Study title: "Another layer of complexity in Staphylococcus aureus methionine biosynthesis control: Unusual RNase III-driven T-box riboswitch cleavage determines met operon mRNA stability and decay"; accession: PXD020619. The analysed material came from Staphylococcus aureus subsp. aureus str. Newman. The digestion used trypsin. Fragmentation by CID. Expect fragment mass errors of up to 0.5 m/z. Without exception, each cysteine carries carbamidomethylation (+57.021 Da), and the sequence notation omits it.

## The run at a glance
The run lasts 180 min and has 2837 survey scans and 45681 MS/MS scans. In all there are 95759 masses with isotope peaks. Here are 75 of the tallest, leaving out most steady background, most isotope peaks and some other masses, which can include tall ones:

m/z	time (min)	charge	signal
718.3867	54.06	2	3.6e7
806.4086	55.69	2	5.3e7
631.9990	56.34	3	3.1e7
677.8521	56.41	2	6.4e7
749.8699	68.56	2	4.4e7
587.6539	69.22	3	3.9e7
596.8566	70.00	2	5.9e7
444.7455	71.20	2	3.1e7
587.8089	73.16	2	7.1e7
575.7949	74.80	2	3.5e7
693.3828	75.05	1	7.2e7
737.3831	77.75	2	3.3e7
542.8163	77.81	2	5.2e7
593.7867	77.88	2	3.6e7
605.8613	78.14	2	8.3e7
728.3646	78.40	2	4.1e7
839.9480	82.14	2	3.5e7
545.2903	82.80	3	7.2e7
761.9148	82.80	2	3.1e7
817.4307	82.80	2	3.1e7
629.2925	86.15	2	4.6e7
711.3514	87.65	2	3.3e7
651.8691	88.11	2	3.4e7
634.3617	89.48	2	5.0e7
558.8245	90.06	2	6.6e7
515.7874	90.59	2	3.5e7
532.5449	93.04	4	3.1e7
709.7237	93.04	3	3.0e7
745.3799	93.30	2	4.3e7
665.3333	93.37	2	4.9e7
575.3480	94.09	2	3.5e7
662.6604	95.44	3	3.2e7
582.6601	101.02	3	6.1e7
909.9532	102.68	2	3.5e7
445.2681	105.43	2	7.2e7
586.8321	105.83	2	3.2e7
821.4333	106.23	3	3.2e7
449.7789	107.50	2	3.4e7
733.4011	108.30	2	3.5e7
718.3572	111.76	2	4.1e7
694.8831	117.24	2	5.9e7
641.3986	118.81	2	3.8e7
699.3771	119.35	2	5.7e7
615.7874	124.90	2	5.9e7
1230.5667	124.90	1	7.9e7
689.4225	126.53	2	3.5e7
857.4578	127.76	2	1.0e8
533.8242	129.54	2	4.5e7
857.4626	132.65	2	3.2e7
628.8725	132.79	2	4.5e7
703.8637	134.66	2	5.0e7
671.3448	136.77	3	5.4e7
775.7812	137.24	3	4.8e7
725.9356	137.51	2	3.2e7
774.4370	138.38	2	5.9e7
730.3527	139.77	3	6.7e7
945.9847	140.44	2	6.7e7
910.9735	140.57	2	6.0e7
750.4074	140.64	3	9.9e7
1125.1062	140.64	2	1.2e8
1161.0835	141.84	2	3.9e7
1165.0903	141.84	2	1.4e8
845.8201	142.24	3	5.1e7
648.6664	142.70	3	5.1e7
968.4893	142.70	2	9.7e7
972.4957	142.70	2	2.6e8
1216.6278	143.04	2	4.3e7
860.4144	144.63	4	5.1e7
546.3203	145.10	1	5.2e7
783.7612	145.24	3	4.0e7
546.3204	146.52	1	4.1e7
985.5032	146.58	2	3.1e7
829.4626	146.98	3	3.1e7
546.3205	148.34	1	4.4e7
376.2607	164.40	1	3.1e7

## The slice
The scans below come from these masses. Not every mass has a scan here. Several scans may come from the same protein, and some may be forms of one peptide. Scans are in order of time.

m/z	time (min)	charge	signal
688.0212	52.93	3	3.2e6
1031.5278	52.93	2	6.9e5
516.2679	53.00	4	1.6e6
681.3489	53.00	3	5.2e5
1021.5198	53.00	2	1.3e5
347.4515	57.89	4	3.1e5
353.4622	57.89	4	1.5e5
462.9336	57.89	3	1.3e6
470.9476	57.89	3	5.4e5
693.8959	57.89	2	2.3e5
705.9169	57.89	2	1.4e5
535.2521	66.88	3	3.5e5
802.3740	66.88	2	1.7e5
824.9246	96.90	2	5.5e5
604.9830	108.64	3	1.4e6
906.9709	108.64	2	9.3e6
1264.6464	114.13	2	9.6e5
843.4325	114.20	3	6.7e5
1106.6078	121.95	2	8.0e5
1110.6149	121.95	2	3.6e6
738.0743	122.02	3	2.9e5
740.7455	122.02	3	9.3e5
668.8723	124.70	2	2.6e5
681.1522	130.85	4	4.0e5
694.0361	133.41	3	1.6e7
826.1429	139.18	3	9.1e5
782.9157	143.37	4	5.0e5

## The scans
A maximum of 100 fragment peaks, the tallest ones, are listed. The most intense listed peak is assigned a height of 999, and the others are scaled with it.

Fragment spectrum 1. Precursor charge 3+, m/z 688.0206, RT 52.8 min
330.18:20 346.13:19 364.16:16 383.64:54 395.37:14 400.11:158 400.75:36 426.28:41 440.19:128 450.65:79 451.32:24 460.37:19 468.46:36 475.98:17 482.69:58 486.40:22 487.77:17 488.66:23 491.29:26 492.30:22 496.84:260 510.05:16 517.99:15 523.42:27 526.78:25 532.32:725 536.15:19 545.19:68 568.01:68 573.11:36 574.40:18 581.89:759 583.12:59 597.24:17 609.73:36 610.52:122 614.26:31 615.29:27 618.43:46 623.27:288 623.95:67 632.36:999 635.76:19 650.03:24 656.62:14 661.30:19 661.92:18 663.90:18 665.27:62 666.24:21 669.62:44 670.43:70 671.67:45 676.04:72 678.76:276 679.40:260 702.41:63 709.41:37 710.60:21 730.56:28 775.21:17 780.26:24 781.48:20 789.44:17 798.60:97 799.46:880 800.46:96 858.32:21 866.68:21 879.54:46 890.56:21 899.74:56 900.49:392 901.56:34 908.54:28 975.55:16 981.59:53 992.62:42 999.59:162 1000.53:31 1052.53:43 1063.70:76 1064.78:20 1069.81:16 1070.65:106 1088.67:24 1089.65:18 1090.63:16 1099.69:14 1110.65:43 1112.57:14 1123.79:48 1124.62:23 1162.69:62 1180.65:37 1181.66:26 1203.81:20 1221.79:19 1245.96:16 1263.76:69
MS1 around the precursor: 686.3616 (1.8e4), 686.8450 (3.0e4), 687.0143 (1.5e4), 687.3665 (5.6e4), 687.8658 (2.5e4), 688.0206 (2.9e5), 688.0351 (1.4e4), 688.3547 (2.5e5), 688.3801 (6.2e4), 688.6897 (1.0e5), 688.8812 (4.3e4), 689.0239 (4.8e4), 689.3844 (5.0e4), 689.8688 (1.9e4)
Annotation: {"y4": 486.40, "y6 +SE": 702.41, "y7 +P": 799.46, "y7 2+": 400.11, "y8 +T": 900.49, "y9 +V": 999.59, "y10 +A": 1070.65, "b2 +YR(+10.01)": 330.18, "b7": 879.54, "b7 2+": 440.19, "b8 +I": 992.62, "b8 2+": 496.84, "b9 +A": 1063.70, "b9 2+": 532.32, "b10 +V": 1162.69, "b10 2+": 581.89, "b11 +T": 1263.76, "b11 2+": 632.36, "y9-H2O": 981.59, "b11-H2O 2+ or a5": 623.27, "y7 13C": 800.46, "y8 13C": 901.56, "y9 13C": 1000.53, "b9 13C": 1064.78}
ID: YR(+10.01)PHSDIIAVTPSEETAR(+10.01) (prob. 0.99)

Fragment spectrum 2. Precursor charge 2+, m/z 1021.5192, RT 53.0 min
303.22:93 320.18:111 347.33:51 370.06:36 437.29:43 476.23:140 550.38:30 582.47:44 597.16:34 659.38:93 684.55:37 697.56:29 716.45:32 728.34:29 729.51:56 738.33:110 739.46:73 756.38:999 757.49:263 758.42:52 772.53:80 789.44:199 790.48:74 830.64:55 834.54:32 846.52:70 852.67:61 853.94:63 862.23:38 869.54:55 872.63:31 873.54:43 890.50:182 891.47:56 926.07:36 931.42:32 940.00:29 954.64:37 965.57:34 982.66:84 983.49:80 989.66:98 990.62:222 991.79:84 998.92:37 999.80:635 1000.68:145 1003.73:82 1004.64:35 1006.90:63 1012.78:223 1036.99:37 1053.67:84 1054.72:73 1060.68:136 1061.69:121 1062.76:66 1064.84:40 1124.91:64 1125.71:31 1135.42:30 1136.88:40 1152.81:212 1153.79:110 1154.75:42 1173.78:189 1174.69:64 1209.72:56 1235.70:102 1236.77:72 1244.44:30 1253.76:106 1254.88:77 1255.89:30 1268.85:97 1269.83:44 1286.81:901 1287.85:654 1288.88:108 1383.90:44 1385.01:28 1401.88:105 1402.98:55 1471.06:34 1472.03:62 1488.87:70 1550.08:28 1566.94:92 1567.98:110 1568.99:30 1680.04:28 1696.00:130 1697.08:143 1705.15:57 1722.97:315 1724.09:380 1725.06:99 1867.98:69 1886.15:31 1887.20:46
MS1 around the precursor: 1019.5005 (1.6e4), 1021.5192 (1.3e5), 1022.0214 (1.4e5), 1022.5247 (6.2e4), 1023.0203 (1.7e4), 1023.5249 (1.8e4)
Annotation: {"y3 +TAR": 347.33, "y4 +E": 476.23, "y7 +PSE": 789.44, "y8 +T": 890.50, "y9 +V": 989.66, "y10 +A": 1060.68, "y11 +I": 1173.78, "y12 +I": 1286.81, "y13 +D": 1401.88, "y14 +S": 1488.87, "y16 +PH": 1722.97, "y16 2+": 862.23, "b2 +YR": 320.18, "b6": 756.38, "b7 +I": 869.54, "b8 +I": 982.66, "b9 +A": 1053.67, "b10 +V": 1152.81, "b11 +T": 1253.76, "b14 +PSE": 1566.94, "b15 +E": 1696.00, "b17 +TA": 1867.98, "y7-NH3": 772.53, "y8-H2O": 872.63, "y8-NH3": 873.54, "y12-H2O": 1268.85, "y13-H2O": 1383.90, "b2-NH3": 303.22, "b6-H2O": 738.33, "b7-NH3": 852.67, "b8-NH3": 965.57, "b11-H2O": 1235.70, "a6": 728.34, "a8": 954.64, "parent-H2O 2+": 1012.78, "b6 13C": 757.49, "y7 13C": 790.48, "y8 13C": 891.47, "b10 13C": 1153.79, "y11 13C": 1174.69, "b11 13C": 1254.88, "y12 13C": 1287.85, "y13-H2O 13C": 1385.01, "y13 13C": 1402.98, "b14 13C": 1567.98, "b15 13C": 1697.08, "y16 13C": 1724.09}
ID: YRPHSDIIAVTPSEETAR (prob. 0.99)

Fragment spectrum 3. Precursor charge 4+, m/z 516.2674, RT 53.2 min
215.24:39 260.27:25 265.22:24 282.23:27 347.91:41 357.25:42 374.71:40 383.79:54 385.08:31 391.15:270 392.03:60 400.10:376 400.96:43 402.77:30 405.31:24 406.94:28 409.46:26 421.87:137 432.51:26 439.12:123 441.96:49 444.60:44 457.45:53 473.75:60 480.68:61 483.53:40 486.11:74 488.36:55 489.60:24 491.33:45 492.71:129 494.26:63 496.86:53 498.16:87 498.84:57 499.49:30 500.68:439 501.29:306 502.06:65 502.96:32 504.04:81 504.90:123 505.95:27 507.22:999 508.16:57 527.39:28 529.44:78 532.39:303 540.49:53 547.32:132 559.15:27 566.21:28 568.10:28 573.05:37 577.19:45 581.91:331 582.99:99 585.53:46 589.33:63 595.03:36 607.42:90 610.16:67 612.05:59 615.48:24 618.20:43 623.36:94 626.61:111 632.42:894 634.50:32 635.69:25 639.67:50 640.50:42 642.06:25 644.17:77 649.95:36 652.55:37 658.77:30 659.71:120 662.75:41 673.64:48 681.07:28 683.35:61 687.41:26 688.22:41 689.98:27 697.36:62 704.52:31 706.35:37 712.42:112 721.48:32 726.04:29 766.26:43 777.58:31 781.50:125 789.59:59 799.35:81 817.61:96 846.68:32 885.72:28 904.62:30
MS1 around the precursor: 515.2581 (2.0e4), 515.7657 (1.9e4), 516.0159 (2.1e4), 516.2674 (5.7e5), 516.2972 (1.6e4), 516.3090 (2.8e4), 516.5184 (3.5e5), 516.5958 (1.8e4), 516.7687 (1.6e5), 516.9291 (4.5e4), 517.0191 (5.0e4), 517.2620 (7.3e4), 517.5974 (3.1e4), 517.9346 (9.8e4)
Same neutral mass as scan 1, at another charge and at about the same time. Shared peaks include scan 1's b9 2+, b10 2+, b11 2+, y7 and y7 2+.
Annotation: {"y3 +TAR(+10.01)": 357.25, "y7": 799.35, "y7 2+": 400.10, "y9 2+ +VT": 500.68, "b6": 766.26, "b9 2+ +IIA": 532.39, "b10 2+ +V": 581.91, "b11 2+ +T": 632.42, "y7-H2O": 781.50, "b4-NH3": 547.32, "b11-H2O 2+ or a5": 623.36}
ID: YR(+10.01)PHSDIIAVTPSEETAR(+10.01) (prob. 0.99)

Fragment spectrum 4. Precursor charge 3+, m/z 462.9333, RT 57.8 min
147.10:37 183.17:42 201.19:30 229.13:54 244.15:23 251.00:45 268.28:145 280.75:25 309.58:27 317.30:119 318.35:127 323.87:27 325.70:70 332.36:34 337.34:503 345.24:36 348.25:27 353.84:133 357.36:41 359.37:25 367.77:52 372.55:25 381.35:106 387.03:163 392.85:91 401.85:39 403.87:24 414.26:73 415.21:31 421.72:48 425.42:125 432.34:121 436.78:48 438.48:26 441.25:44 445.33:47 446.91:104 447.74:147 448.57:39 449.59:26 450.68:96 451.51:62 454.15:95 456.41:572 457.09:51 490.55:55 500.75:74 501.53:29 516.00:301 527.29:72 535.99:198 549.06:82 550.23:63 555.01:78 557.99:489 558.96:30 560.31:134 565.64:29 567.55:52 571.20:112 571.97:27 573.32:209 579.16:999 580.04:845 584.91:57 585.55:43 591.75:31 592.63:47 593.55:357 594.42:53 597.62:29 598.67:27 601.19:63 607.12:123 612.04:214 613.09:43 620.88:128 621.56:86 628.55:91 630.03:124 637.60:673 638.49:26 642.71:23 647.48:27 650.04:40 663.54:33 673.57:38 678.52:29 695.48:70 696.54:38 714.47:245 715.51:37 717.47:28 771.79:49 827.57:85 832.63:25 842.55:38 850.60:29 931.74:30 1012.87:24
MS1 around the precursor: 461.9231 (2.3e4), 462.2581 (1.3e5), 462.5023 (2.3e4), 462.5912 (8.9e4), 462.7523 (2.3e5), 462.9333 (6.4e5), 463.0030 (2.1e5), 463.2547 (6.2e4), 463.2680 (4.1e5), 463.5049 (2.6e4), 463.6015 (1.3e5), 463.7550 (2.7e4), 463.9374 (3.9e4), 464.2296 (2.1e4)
Annotation: {"y1 +K": 147.10, "y3 +AV": 317.30, "y4 +D": 432.34, "y5 +K": 560.31, "y6 +L": 673.57, "y6 2+": 337.34, "y7 2+ +E": 401.85, "y7 3+": 268.28, "y9 2+ +VE": 516.00, "y10 3+ +K": 387.03, "y11 2+ +D": 637.60, "y11 3+": 425.42, "b3 +LDK": 357.36, "b4 +V": 456.41, "b6 +EE": 714.47, "b7 +L": 827.57, "b9 2+ +KD": 535.99, "b11 2+ +AV": 620.88, "y7-H2O 2+": 392.85, "y11-H2O 2+": 628.55, "b11-H2O 2+": 612.04, "a2": 201.19, "b10 2+ or y10-H2O 2+": 571.20, "b6 13C": 715.51}
ID: LDKVEELKDAVK (prob. 0.99)

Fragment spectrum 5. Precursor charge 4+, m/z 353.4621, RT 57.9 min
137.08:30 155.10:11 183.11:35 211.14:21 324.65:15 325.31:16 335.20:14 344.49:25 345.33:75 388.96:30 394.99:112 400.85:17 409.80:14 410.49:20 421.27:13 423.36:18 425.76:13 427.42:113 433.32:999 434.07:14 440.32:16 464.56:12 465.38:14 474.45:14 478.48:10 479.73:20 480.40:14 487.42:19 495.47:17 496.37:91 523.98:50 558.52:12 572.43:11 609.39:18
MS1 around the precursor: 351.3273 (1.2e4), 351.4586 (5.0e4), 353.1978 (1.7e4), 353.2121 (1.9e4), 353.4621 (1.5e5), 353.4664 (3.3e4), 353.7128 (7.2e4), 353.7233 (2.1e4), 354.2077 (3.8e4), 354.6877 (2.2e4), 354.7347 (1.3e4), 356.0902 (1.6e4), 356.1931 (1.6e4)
Annotation: {"y6 2+": 345.33, "y9 2+ +VEE": 523.98, "y10 3+ +K(+8.01)": 394.99, "y11 3+ +D": 433.32, "b3 2+ +LDK(+8.01)": 183.11, "y1-H2O": 137.08, "y11-H2O 3+": 427.42, "b2-H2O": 211.14}
ID: LDK(+8.01)VEELK(+8.01)DAVK(+8.01) (prob. 0.99)

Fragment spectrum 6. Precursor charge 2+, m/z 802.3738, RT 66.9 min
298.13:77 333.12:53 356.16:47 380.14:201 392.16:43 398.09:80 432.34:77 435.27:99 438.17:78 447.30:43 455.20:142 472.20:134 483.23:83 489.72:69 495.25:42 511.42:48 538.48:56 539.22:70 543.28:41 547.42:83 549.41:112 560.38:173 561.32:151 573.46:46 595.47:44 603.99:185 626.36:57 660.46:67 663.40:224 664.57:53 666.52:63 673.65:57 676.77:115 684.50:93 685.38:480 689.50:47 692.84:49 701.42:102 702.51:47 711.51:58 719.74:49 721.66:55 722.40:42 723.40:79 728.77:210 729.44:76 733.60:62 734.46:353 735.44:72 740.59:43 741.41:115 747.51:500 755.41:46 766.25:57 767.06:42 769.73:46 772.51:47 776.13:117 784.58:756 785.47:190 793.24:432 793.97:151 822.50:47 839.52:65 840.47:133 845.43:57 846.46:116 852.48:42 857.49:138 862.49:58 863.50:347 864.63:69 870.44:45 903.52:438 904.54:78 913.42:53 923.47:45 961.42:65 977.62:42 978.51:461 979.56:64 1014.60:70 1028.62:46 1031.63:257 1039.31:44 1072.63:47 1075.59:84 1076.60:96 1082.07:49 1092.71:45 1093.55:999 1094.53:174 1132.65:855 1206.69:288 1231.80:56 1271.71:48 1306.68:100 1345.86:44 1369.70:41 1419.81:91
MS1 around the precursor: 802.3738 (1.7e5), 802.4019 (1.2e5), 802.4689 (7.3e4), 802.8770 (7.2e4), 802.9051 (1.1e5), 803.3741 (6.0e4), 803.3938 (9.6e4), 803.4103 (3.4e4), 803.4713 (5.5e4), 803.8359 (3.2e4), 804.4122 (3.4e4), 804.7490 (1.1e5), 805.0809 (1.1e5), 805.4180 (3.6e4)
Annotation: {"y2 +LR(+10.01)": 298.13, "y3 +H": 435.27, "y4 +N": 549.41, "y5 +N": 663.40, "y6 +A": 734.46, "y7 +E": 863.50, "y7 2+": 432.34, "y8 +D": 978.51, "y9 +D": 1093.55, "y9 2+": 547.42, "y10 +I": 1206.69, "y10 2+": 603.99, "y11 +Y": 1369.70, "y11 2+": 685.38, "b3 +FSY": 398.09, "b4 +I": 511.42, "b5 +D": 626.36, "b6 +D": 741.41, "b7 +E": 870.44, "b11": 1306.68, "b12 +L": 1419.81, "y7-H2O": 845.43, "y7-NH3": 846.46, "y9-H2O": 1075.59, "y9-NH3": 1076.60, "b3-H2O": 380.14, "b6-H2O": 723.40, "b7-H2O": 852.48, "b8-H2O": 923.47, "a4": 483.23, "a8": 913.42, "parent-H2O 2+": 793.24, "y5 13C": 664.57, "y6 13C": 735.44, "y7 13C": 864.63, "y8 13C": 979.56, "y9 13C": 1094.53}
ID: FSYIDDEANNHLR(+10.01) (prob. 0.99)

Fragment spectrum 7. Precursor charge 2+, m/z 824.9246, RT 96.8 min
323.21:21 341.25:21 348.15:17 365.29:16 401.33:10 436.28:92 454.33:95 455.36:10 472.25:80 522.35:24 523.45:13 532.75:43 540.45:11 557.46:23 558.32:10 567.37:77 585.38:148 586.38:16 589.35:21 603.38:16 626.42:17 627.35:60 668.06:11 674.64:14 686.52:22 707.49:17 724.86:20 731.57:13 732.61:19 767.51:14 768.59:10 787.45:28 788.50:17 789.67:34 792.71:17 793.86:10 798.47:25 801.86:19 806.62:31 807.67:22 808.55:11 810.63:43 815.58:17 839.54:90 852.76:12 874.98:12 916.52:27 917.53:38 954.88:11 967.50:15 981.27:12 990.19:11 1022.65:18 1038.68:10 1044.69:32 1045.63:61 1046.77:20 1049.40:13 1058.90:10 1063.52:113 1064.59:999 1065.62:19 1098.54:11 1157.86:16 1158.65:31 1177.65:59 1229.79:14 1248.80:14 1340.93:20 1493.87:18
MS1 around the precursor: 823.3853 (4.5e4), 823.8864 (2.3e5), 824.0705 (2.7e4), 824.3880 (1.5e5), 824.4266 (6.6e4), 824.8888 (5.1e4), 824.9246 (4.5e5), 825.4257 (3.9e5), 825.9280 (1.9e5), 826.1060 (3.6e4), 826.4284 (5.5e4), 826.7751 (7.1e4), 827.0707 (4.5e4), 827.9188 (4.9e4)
Annotation: {"y5": 627.35, "y7 +PD": 839.54, "y9 +PQ": 1064.59, "y9 2+": 532.75, "y10 +I": 1177.65, "y10 2+": 589.35, "b5": 472.25, "b6 +I": 585.38, "b8 +PQ": 810.63, "b5-H2O": 454.33, "b6-H2O": 567.37, "a6": 557.46, "b5-H2O 13C": 455.36, "b6 13C": 586.38, "y9 13C": 1065.62}
ID: SLLSAIPQPDPESER(+10.01) (prob. 0.99)

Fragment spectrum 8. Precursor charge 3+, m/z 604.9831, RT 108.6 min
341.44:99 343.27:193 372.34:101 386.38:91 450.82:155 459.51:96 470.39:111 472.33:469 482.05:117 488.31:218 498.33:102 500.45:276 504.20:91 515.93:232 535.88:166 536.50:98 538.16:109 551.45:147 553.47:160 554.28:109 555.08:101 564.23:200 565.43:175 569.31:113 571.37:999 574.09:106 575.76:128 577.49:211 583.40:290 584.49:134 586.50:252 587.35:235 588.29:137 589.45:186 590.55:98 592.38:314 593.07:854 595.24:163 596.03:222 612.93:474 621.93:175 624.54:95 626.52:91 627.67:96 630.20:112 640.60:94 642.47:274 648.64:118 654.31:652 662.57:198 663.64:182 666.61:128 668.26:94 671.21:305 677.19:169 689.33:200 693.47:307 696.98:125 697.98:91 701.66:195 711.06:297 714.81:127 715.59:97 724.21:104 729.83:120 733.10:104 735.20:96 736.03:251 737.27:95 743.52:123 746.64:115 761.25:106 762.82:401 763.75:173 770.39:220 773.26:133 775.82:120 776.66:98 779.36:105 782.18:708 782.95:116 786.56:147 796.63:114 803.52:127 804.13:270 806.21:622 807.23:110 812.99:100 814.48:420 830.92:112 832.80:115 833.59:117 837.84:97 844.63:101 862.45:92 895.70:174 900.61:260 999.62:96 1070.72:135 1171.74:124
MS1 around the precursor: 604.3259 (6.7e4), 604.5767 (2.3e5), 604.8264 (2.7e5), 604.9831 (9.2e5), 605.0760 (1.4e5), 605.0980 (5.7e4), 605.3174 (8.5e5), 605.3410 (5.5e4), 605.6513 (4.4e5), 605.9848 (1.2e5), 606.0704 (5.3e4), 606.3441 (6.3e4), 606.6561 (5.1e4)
Annotation: {"y3 +TGR(+10.01)": 343.27, "y4 +E": 472.33, "y5 +V": 571.37, "y6 +A": 642.47, "y7 +T": 743.52, "y8 +A": 814.48, "y16 2+": 812.99, "b5": 488.31, "b9": 900.61, "b9 2+": 450.82, "b10 +V": 999.62, "b10 2+": 500.45, "b11 +A": 1070.72, "b11 2+": 535.88, "b12 +T": 1171.74, "b12 2+": 586.50, "b13 2+ +A": 621.93, "b14 2+ +V": 671.21, "b15 2+ +E": 736.03, "b16 2+ +T": 786.56, "b6-H2O": 583.40, "b13-H2O 2+": 612.93, "b17-H2O 2+": 806.21, "b6-H2O 13C": 584.49}
ID: STDALLNNAVATAVETGR(+10.01) (prob. 0.99)

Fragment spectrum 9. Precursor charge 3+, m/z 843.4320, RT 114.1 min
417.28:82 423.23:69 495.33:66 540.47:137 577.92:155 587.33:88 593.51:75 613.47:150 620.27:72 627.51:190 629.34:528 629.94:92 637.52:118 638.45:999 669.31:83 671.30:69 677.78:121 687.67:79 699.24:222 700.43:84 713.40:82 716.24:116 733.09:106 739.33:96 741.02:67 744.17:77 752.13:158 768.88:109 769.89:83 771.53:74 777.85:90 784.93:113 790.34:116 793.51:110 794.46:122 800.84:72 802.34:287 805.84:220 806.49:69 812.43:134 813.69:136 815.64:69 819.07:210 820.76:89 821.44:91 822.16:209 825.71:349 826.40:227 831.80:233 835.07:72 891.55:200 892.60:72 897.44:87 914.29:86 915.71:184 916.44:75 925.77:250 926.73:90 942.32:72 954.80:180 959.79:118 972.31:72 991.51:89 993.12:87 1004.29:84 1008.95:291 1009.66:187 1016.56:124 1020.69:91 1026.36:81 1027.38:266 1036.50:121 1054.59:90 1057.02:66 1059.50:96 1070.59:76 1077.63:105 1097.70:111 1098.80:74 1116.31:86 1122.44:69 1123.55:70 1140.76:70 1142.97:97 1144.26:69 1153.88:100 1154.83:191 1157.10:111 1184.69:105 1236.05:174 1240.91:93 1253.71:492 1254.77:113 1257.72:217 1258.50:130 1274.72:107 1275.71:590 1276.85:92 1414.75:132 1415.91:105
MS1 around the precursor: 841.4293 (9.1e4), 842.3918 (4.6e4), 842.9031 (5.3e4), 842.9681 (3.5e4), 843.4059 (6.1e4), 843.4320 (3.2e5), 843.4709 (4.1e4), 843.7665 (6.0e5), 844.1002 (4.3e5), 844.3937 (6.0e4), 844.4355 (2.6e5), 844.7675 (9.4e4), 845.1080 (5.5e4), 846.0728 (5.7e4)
Annotation: {"y3 +MMK(+8.01)": 417.28, "y7": 790.34, "y8 +T": 891.55, "y9 +E": 1020.69, "y10 +G": 1077.63, "y12 +PT": 1275.71, "y12 2+": 638.45, "y15 2+ +AGV": 752.13, "y18 2+ +IIT": 915.71, "y19 2+ +I": 972.31, "b8": 812.43, "b9 +I": 925.77, "b11 +TA": 1097.70, "b12 +G": 1154.83, "b12 2+": 577.92, "b13 +V": 1253.71, "b13 2+": 627.51, "b23 2+": 1122.44, "y12-H2O 2+": 629.34, "b10-NH3": 1009.66, "y8 13C": 892.60, "b9 13C": 926.73, "b11 13C": 1098.80, "b13 13C": 1254.77, "y12 13C": 1276.85}
ID: VSNGDLIIITAGVPTGETGTTNMMK(+8.01) (prob. 0.99)

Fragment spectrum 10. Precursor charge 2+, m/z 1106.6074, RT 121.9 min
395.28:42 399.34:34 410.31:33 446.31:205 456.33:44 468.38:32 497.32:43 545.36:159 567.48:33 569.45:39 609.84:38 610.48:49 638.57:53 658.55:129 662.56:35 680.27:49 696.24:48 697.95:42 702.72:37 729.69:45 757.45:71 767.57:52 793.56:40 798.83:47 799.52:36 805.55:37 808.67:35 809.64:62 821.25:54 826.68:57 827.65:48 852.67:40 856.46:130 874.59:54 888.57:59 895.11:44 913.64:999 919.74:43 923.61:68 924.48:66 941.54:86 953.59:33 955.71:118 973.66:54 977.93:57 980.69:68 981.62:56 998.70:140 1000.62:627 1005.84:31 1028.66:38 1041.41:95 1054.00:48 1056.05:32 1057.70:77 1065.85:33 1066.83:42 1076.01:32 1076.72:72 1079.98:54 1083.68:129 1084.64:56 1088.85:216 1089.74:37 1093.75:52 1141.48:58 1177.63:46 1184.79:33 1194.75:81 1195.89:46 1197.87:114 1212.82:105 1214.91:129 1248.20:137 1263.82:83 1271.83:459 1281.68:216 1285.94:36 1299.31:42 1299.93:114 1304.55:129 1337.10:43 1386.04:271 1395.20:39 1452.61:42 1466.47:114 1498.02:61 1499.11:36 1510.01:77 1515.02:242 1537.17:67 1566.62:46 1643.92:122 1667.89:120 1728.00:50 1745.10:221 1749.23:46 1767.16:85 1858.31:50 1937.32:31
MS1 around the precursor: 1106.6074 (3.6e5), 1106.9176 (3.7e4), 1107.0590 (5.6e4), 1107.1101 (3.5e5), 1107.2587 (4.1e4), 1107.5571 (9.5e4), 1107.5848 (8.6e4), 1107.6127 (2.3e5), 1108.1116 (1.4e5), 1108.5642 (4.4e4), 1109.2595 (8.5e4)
Annotation: {"y4": 446.31, "y5 +V": 545.36, "y6 +I": 658.55, "y7 +A": 729.69, "y9 +PS": 913.64, "y10 +S": 1000.62, "y12 +IT": 1214.91, "y13 +G": 1271.83, "y14 +N": 1386.04, "y15 +E": 1515.02, "y16 +E": 1643.92, "y17 +T": 1745.10, "b5": 468.38, "b6 +T": 569.45, "b9 +EEN": 941.54, "b10 +G": 998.70, "b12 +IT": 1212.82, "b13 +S": 1299.93, "b17": 1667.89, "b18 +V": 1767.16, "b20 +GL": 1937.32, "y12-NH3": 1197.87, "y17-NH3": 1728.00, "b8-H2O": 809.64, "b9-H2O": 923.61, "b10-H2O": 980.69, "b11-H2O": 1093.75, "b12-H2O": 1194.75, "b13-H2O": 1281.68, "a12": 1184.79, "y11-H2O or a11": 1083.68}
ID: ALGLITEENGITSPSAIVGLEK (prob. 0.99)

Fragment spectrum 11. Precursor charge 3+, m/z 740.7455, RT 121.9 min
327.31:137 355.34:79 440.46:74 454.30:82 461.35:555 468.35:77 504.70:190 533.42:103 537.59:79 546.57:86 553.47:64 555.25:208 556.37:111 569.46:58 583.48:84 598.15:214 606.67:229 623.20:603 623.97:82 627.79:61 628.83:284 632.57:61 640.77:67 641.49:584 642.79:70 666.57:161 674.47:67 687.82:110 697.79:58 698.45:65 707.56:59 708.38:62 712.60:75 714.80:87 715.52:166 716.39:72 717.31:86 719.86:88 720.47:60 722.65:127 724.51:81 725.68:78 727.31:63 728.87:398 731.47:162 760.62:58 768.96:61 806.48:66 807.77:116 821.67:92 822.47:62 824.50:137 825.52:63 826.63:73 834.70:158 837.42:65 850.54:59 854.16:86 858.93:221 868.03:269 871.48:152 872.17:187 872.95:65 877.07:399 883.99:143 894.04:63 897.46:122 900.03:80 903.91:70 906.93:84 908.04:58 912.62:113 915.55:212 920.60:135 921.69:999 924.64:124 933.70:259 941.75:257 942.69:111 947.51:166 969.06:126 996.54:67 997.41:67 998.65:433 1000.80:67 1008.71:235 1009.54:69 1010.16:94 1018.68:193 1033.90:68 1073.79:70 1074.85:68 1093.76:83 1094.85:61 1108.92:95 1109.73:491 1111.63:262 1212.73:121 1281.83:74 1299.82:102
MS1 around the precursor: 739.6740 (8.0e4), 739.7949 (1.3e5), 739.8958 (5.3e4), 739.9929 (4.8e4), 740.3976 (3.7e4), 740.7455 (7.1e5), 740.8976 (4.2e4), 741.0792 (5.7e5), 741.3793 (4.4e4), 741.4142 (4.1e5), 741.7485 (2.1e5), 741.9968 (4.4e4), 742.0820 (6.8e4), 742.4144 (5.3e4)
Compared with scan 10, this peptide measures about 8.01 Da heavier. Recurring here: that scan's b5, b6, b9, b10, b12 and b13. Shifted by that mass: that scan's y4 to 454.30, y5 to 553.47, y6 to 666.57, y9 to 921.69, y10 to 1008.71.
Annotation: {"y4": 454.30, "y5 +V": 553.47, "y6 +I": 666.57, "y8 +SA": 824.50, "y9 +P": 921.69, "y9 2+": 461.35, "y10 +S": 1008.71, "y11 +T": 1109.73, "y16 2+": 826.63, "y17 2+ +T": 877.07, "y18 2+ +I": 933.70, "y20 2+ +GL": 1018.68, "b4": 355.34, "b5 +I": 468.35, "b6 +T": 569.46, "b7 +E": 698.45, "b9 +EN": 941.75, "b10 +G": 998.65, "b11 +I": 1111.63, "b12 +T": 1212.73, "b13 +S": 1299.82, "b17 2+": 834.70, "b19 2+ +VG": 912.62, "b20 2+ +L": 969.06, "b12-H2O 2+": 598.15, "b13-H2O 2+": 641.49, "b16-H2O 2+": 768.96, "a4": 327.31, "a5": 440.46, "y18-H2O 2+ or b9-NH3": 924.64, "b9 13C": 942.69, "y10 13C": 1009.54}
ID: ALGLITEENGITSPSAIVGLEK(+8.01) (prob. 0.99)

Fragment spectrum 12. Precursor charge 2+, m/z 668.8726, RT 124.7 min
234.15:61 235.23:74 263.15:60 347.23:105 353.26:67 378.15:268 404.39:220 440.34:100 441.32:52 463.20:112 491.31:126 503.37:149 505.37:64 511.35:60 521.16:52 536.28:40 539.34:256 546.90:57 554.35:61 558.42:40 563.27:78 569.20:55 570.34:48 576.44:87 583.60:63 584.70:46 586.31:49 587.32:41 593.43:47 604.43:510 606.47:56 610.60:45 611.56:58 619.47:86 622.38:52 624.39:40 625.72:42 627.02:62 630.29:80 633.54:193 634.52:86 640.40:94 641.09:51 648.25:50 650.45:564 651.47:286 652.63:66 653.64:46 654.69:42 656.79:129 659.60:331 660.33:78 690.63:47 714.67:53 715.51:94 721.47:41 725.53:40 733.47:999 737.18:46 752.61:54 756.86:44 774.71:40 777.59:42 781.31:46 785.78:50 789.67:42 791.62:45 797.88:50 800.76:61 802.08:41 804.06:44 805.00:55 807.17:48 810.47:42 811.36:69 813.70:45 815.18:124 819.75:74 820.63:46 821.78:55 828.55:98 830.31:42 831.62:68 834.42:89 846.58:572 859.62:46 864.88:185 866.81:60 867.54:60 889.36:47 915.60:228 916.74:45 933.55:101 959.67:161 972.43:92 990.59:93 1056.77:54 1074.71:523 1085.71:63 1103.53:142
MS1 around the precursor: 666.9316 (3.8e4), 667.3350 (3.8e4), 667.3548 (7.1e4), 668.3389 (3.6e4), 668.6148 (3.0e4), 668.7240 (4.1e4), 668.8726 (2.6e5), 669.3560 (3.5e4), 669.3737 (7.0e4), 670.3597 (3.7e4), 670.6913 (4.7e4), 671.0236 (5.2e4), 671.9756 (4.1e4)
Annotation: {"y2 +SK": 234.15, "y3 +L": 347.23, "y4 +G": 404.39, "y5 +V": 503.37, "y7 +ET": 733.47, "y8 +L": 846.58, "y9 +L": 959.67, "y10 +D": 1074.71, "y11 2+ +Y": 619.47, "b2 +VY": 263.15, "b3 +D": 378.15, "b4 +L": 491.31, "b7 +LET": 834.42, "b8 +V": 933.55, "b9 +G": 990.59, "b10 +L": 1103.53, "y8-H2O": 828.55, "b8-H2O": 915.60, "b10-H2O": 1085.71, "a2": 235.23, "a5": 576.44, "y6 or b5": 604.43, "y7-H2O or b6-H2O": 715.51, "parent-H2O 2+": 659.60, "b8-H2O 13C": 916.74}
ID: VYDLLETVGLSK (prob. 0.99)

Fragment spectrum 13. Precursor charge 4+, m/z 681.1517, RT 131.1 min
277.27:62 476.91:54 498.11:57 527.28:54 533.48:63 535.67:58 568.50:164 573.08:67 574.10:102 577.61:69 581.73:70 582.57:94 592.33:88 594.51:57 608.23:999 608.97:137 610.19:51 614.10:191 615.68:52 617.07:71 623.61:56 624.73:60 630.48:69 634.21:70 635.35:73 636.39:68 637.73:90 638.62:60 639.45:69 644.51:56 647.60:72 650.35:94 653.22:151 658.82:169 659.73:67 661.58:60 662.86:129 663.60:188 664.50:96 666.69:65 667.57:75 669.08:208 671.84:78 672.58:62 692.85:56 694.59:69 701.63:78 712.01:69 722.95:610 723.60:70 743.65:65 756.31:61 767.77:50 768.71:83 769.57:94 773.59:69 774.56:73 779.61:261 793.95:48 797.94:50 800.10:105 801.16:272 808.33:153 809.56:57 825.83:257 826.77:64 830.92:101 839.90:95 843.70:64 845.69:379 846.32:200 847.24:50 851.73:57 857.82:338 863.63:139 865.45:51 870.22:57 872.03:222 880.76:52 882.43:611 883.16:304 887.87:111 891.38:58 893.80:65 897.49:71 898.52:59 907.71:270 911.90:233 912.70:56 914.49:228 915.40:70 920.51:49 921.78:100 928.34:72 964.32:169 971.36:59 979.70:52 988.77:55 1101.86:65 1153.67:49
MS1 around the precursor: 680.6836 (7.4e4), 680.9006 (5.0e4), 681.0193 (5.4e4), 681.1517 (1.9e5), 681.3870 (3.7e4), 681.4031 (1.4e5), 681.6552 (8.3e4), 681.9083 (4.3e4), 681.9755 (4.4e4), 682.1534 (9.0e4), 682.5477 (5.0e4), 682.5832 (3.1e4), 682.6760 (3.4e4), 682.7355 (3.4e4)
Annotation: {"y13 2+": 694.59, "y14 2+ +G": 722.95, "y17 2+ +NAI": 872.03, "b9": 979.70, "y7 or y15 2+": 779.61, "y18 2+ or b18 2+": 921.78}
ID: TK(+8.01)LVETSLVNAIGISVAHTALNLNVK(+8.01) (prob. 0.45)

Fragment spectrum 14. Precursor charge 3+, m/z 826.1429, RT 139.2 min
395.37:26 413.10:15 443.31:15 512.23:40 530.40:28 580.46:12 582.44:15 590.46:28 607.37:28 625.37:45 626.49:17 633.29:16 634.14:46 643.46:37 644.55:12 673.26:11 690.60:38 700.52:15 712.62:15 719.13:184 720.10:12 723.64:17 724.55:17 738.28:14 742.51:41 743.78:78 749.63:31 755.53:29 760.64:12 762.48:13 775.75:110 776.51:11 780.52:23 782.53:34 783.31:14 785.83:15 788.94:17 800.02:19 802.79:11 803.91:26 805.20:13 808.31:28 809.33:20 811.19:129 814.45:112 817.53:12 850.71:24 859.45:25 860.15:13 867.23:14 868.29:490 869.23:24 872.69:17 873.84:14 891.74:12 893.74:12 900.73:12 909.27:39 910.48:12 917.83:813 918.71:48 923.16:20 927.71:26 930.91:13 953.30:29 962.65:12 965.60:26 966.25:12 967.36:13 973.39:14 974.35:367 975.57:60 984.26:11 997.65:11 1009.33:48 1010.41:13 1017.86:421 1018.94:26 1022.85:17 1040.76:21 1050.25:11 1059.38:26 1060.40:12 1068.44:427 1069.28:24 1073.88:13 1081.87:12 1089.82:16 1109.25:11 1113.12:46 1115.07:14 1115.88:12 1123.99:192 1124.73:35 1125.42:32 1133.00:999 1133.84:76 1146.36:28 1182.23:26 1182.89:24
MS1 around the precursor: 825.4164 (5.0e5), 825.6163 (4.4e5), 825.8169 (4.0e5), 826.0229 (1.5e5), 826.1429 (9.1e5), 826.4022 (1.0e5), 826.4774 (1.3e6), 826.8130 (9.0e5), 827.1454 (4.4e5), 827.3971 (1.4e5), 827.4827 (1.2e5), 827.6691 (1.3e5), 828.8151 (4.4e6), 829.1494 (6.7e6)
Annotation: {"y12 2+": 634.14, "y14 2+ +GI": 719.13, "y15 2+ +I": 775.75, "y16 2+ +A": 811.19, "y17 2+ +N": 868.29, "y18 2+ +V": 917.83, "y19 2+ +L": 974.35, "y20 2+ +S": 1017.86, "y21 2+ +T": 1068.44, "y22 2+ +E": 1133.00, "y23 2+ +V": 1182.23, "b5": 530.40, "b6 +L": 643.46, "b7 +V": 742.51, "b9 +NA": 927.71, "b10 +I": 1040.76, "y22-H2O 2+ or y22-NH3 2+": 1123.99, "b6 13C": 644.55}
ID: LVETSLVNAIGISVAHTALNLNVK (prob. 0.99)

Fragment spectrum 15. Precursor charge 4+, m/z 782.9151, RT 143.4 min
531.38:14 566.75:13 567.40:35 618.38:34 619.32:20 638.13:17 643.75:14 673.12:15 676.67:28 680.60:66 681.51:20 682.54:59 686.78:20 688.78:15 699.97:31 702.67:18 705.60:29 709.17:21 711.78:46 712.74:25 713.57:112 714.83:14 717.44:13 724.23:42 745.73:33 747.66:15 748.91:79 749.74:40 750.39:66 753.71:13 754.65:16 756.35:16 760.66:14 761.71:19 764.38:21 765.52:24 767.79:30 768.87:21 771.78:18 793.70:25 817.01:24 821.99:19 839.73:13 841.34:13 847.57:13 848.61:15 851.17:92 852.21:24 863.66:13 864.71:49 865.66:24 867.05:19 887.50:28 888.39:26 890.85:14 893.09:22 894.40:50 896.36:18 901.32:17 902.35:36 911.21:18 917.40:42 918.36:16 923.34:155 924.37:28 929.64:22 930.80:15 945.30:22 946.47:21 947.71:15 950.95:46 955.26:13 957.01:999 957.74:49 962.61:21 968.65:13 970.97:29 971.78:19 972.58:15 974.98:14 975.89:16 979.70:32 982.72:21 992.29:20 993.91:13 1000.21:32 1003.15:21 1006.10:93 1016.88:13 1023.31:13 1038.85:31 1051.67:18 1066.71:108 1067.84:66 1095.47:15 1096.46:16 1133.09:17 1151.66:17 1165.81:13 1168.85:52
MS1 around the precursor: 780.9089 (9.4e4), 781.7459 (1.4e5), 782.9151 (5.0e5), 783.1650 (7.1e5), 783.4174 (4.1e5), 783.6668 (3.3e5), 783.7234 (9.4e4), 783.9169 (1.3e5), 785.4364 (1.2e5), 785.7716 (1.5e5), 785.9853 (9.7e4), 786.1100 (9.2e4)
Annotation: {"y5": 567.40, "y6 +L": 680.60, "y7 +I": 793.70, "y8 +A": 864.71, "y9 +D": 979.70, "y10 +S": 1066.71, "y24 3+": 851.17, "y27 3+ +TSE": 957.01, "y28 3+ +F": 1006.10, "b7": 764.38, "y6 13C": 681.51, "y10 13C": 1067.84}
ID: LFTSESVTEGHPDK(+8.01)IADQVSDAILDAILK(+8.01) (prob. 0.99)

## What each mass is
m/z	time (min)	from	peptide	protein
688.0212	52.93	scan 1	YR(+10.01)PHSDIIAVTPSEETAR(+10.01)	pyk
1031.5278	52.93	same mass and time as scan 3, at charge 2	YR(+10.01)PHSDIIAVTPSEETAR(+10.01)	pyk
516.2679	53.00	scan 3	YR(+10.01)PHSDIIAVTPSEETAR(+10.01)	pyk
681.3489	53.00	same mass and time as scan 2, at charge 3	YRPHSDIIAVTPSEETAR	pyk
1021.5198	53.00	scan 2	YRPHSDIIAVTPSEETAR	pyk
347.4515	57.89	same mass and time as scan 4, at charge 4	LDKVEELKDAVK	metK
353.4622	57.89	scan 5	LDK(+8.01)VEELK(+8.01)DAVK(+8.01)	metK
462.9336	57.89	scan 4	LDKVEELKDAVK	metK
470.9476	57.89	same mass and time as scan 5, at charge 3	LDK(+8.01)VEELK(+8.01)DAVK(+8.01)	metK
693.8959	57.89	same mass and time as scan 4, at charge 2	LDKVEELKDAVK	metK
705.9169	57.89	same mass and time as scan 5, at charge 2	LDK(+8.01)VEELK(+8.01)DAVK(+8.01)	metK
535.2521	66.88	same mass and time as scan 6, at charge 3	FSYIDDEANNHLR(+10.01)	oppF
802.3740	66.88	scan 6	FSYIDDEANNHLR(+10.01)	oppF
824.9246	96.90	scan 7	SLLSAIPQPDPESER(+10.01)	oppF
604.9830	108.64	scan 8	STDALLNNAVATAVETGR(+10.01)	pyk
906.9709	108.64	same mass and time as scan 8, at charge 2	STDALLNNAVATAVETGR(+10.01)	pyk
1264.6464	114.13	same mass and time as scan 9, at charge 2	VSNGDLIIITAGVPTGETGTTNMMK(+8.01)	pyk
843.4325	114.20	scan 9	VSNGDLIIITAGVPTGETGTTNMMK(+8.01)	pyk
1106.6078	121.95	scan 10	ALGLITEENGITSPSAIVGLEK	pyk
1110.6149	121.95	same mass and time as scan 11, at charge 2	ALGLITEENGITSPSAIVGLEK(+8.01)	pyk
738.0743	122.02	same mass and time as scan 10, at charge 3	ALGLITEENGITSPSAIVGLEK	pyk
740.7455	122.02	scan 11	ALGLITEENGITSPSAIVGLEK(+8.01)	pyk
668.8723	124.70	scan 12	VYDLLETVGLSK	oppF
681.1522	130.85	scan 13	TK(+8.01)LVETSLVNAIGISVAHTALNLNVK(+8.01) (only a guess)	pyk, if the peptide is right
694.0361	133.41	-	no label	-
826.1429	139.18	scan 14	LVETSLVNAIGISVAHTALNLNVK	pyk
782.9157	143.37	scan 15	LFTSESVTEGHPDK(+8.01)IADQVSDAILDAILK(+8.01)	metK

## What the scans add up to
- Scans 1, 2, 3, 8, 9, 10, 11 and 14: 5 peptides of Pyruvate kinase (pyk, Q99TG5). These scans cover residues 350-373, 391-408, 426-468 and 526-547 of its 585 residues. Scan 13 may belong here too.
- Scans 4, 5 and 15: 2 peptides of S-adenosylmethionine synthase (metK, A6QHX0). These scans cover residues 7-35 and 386-397 of its 397 residues.
- Scans 6, 7 and 12: 3 peptides of Oligopeptide ABC transporter, ATP-binding protein (oppF, A0A0H3KBU5). These scans cover residues 133-144, 252-266 and 271-283 of its 313 residues.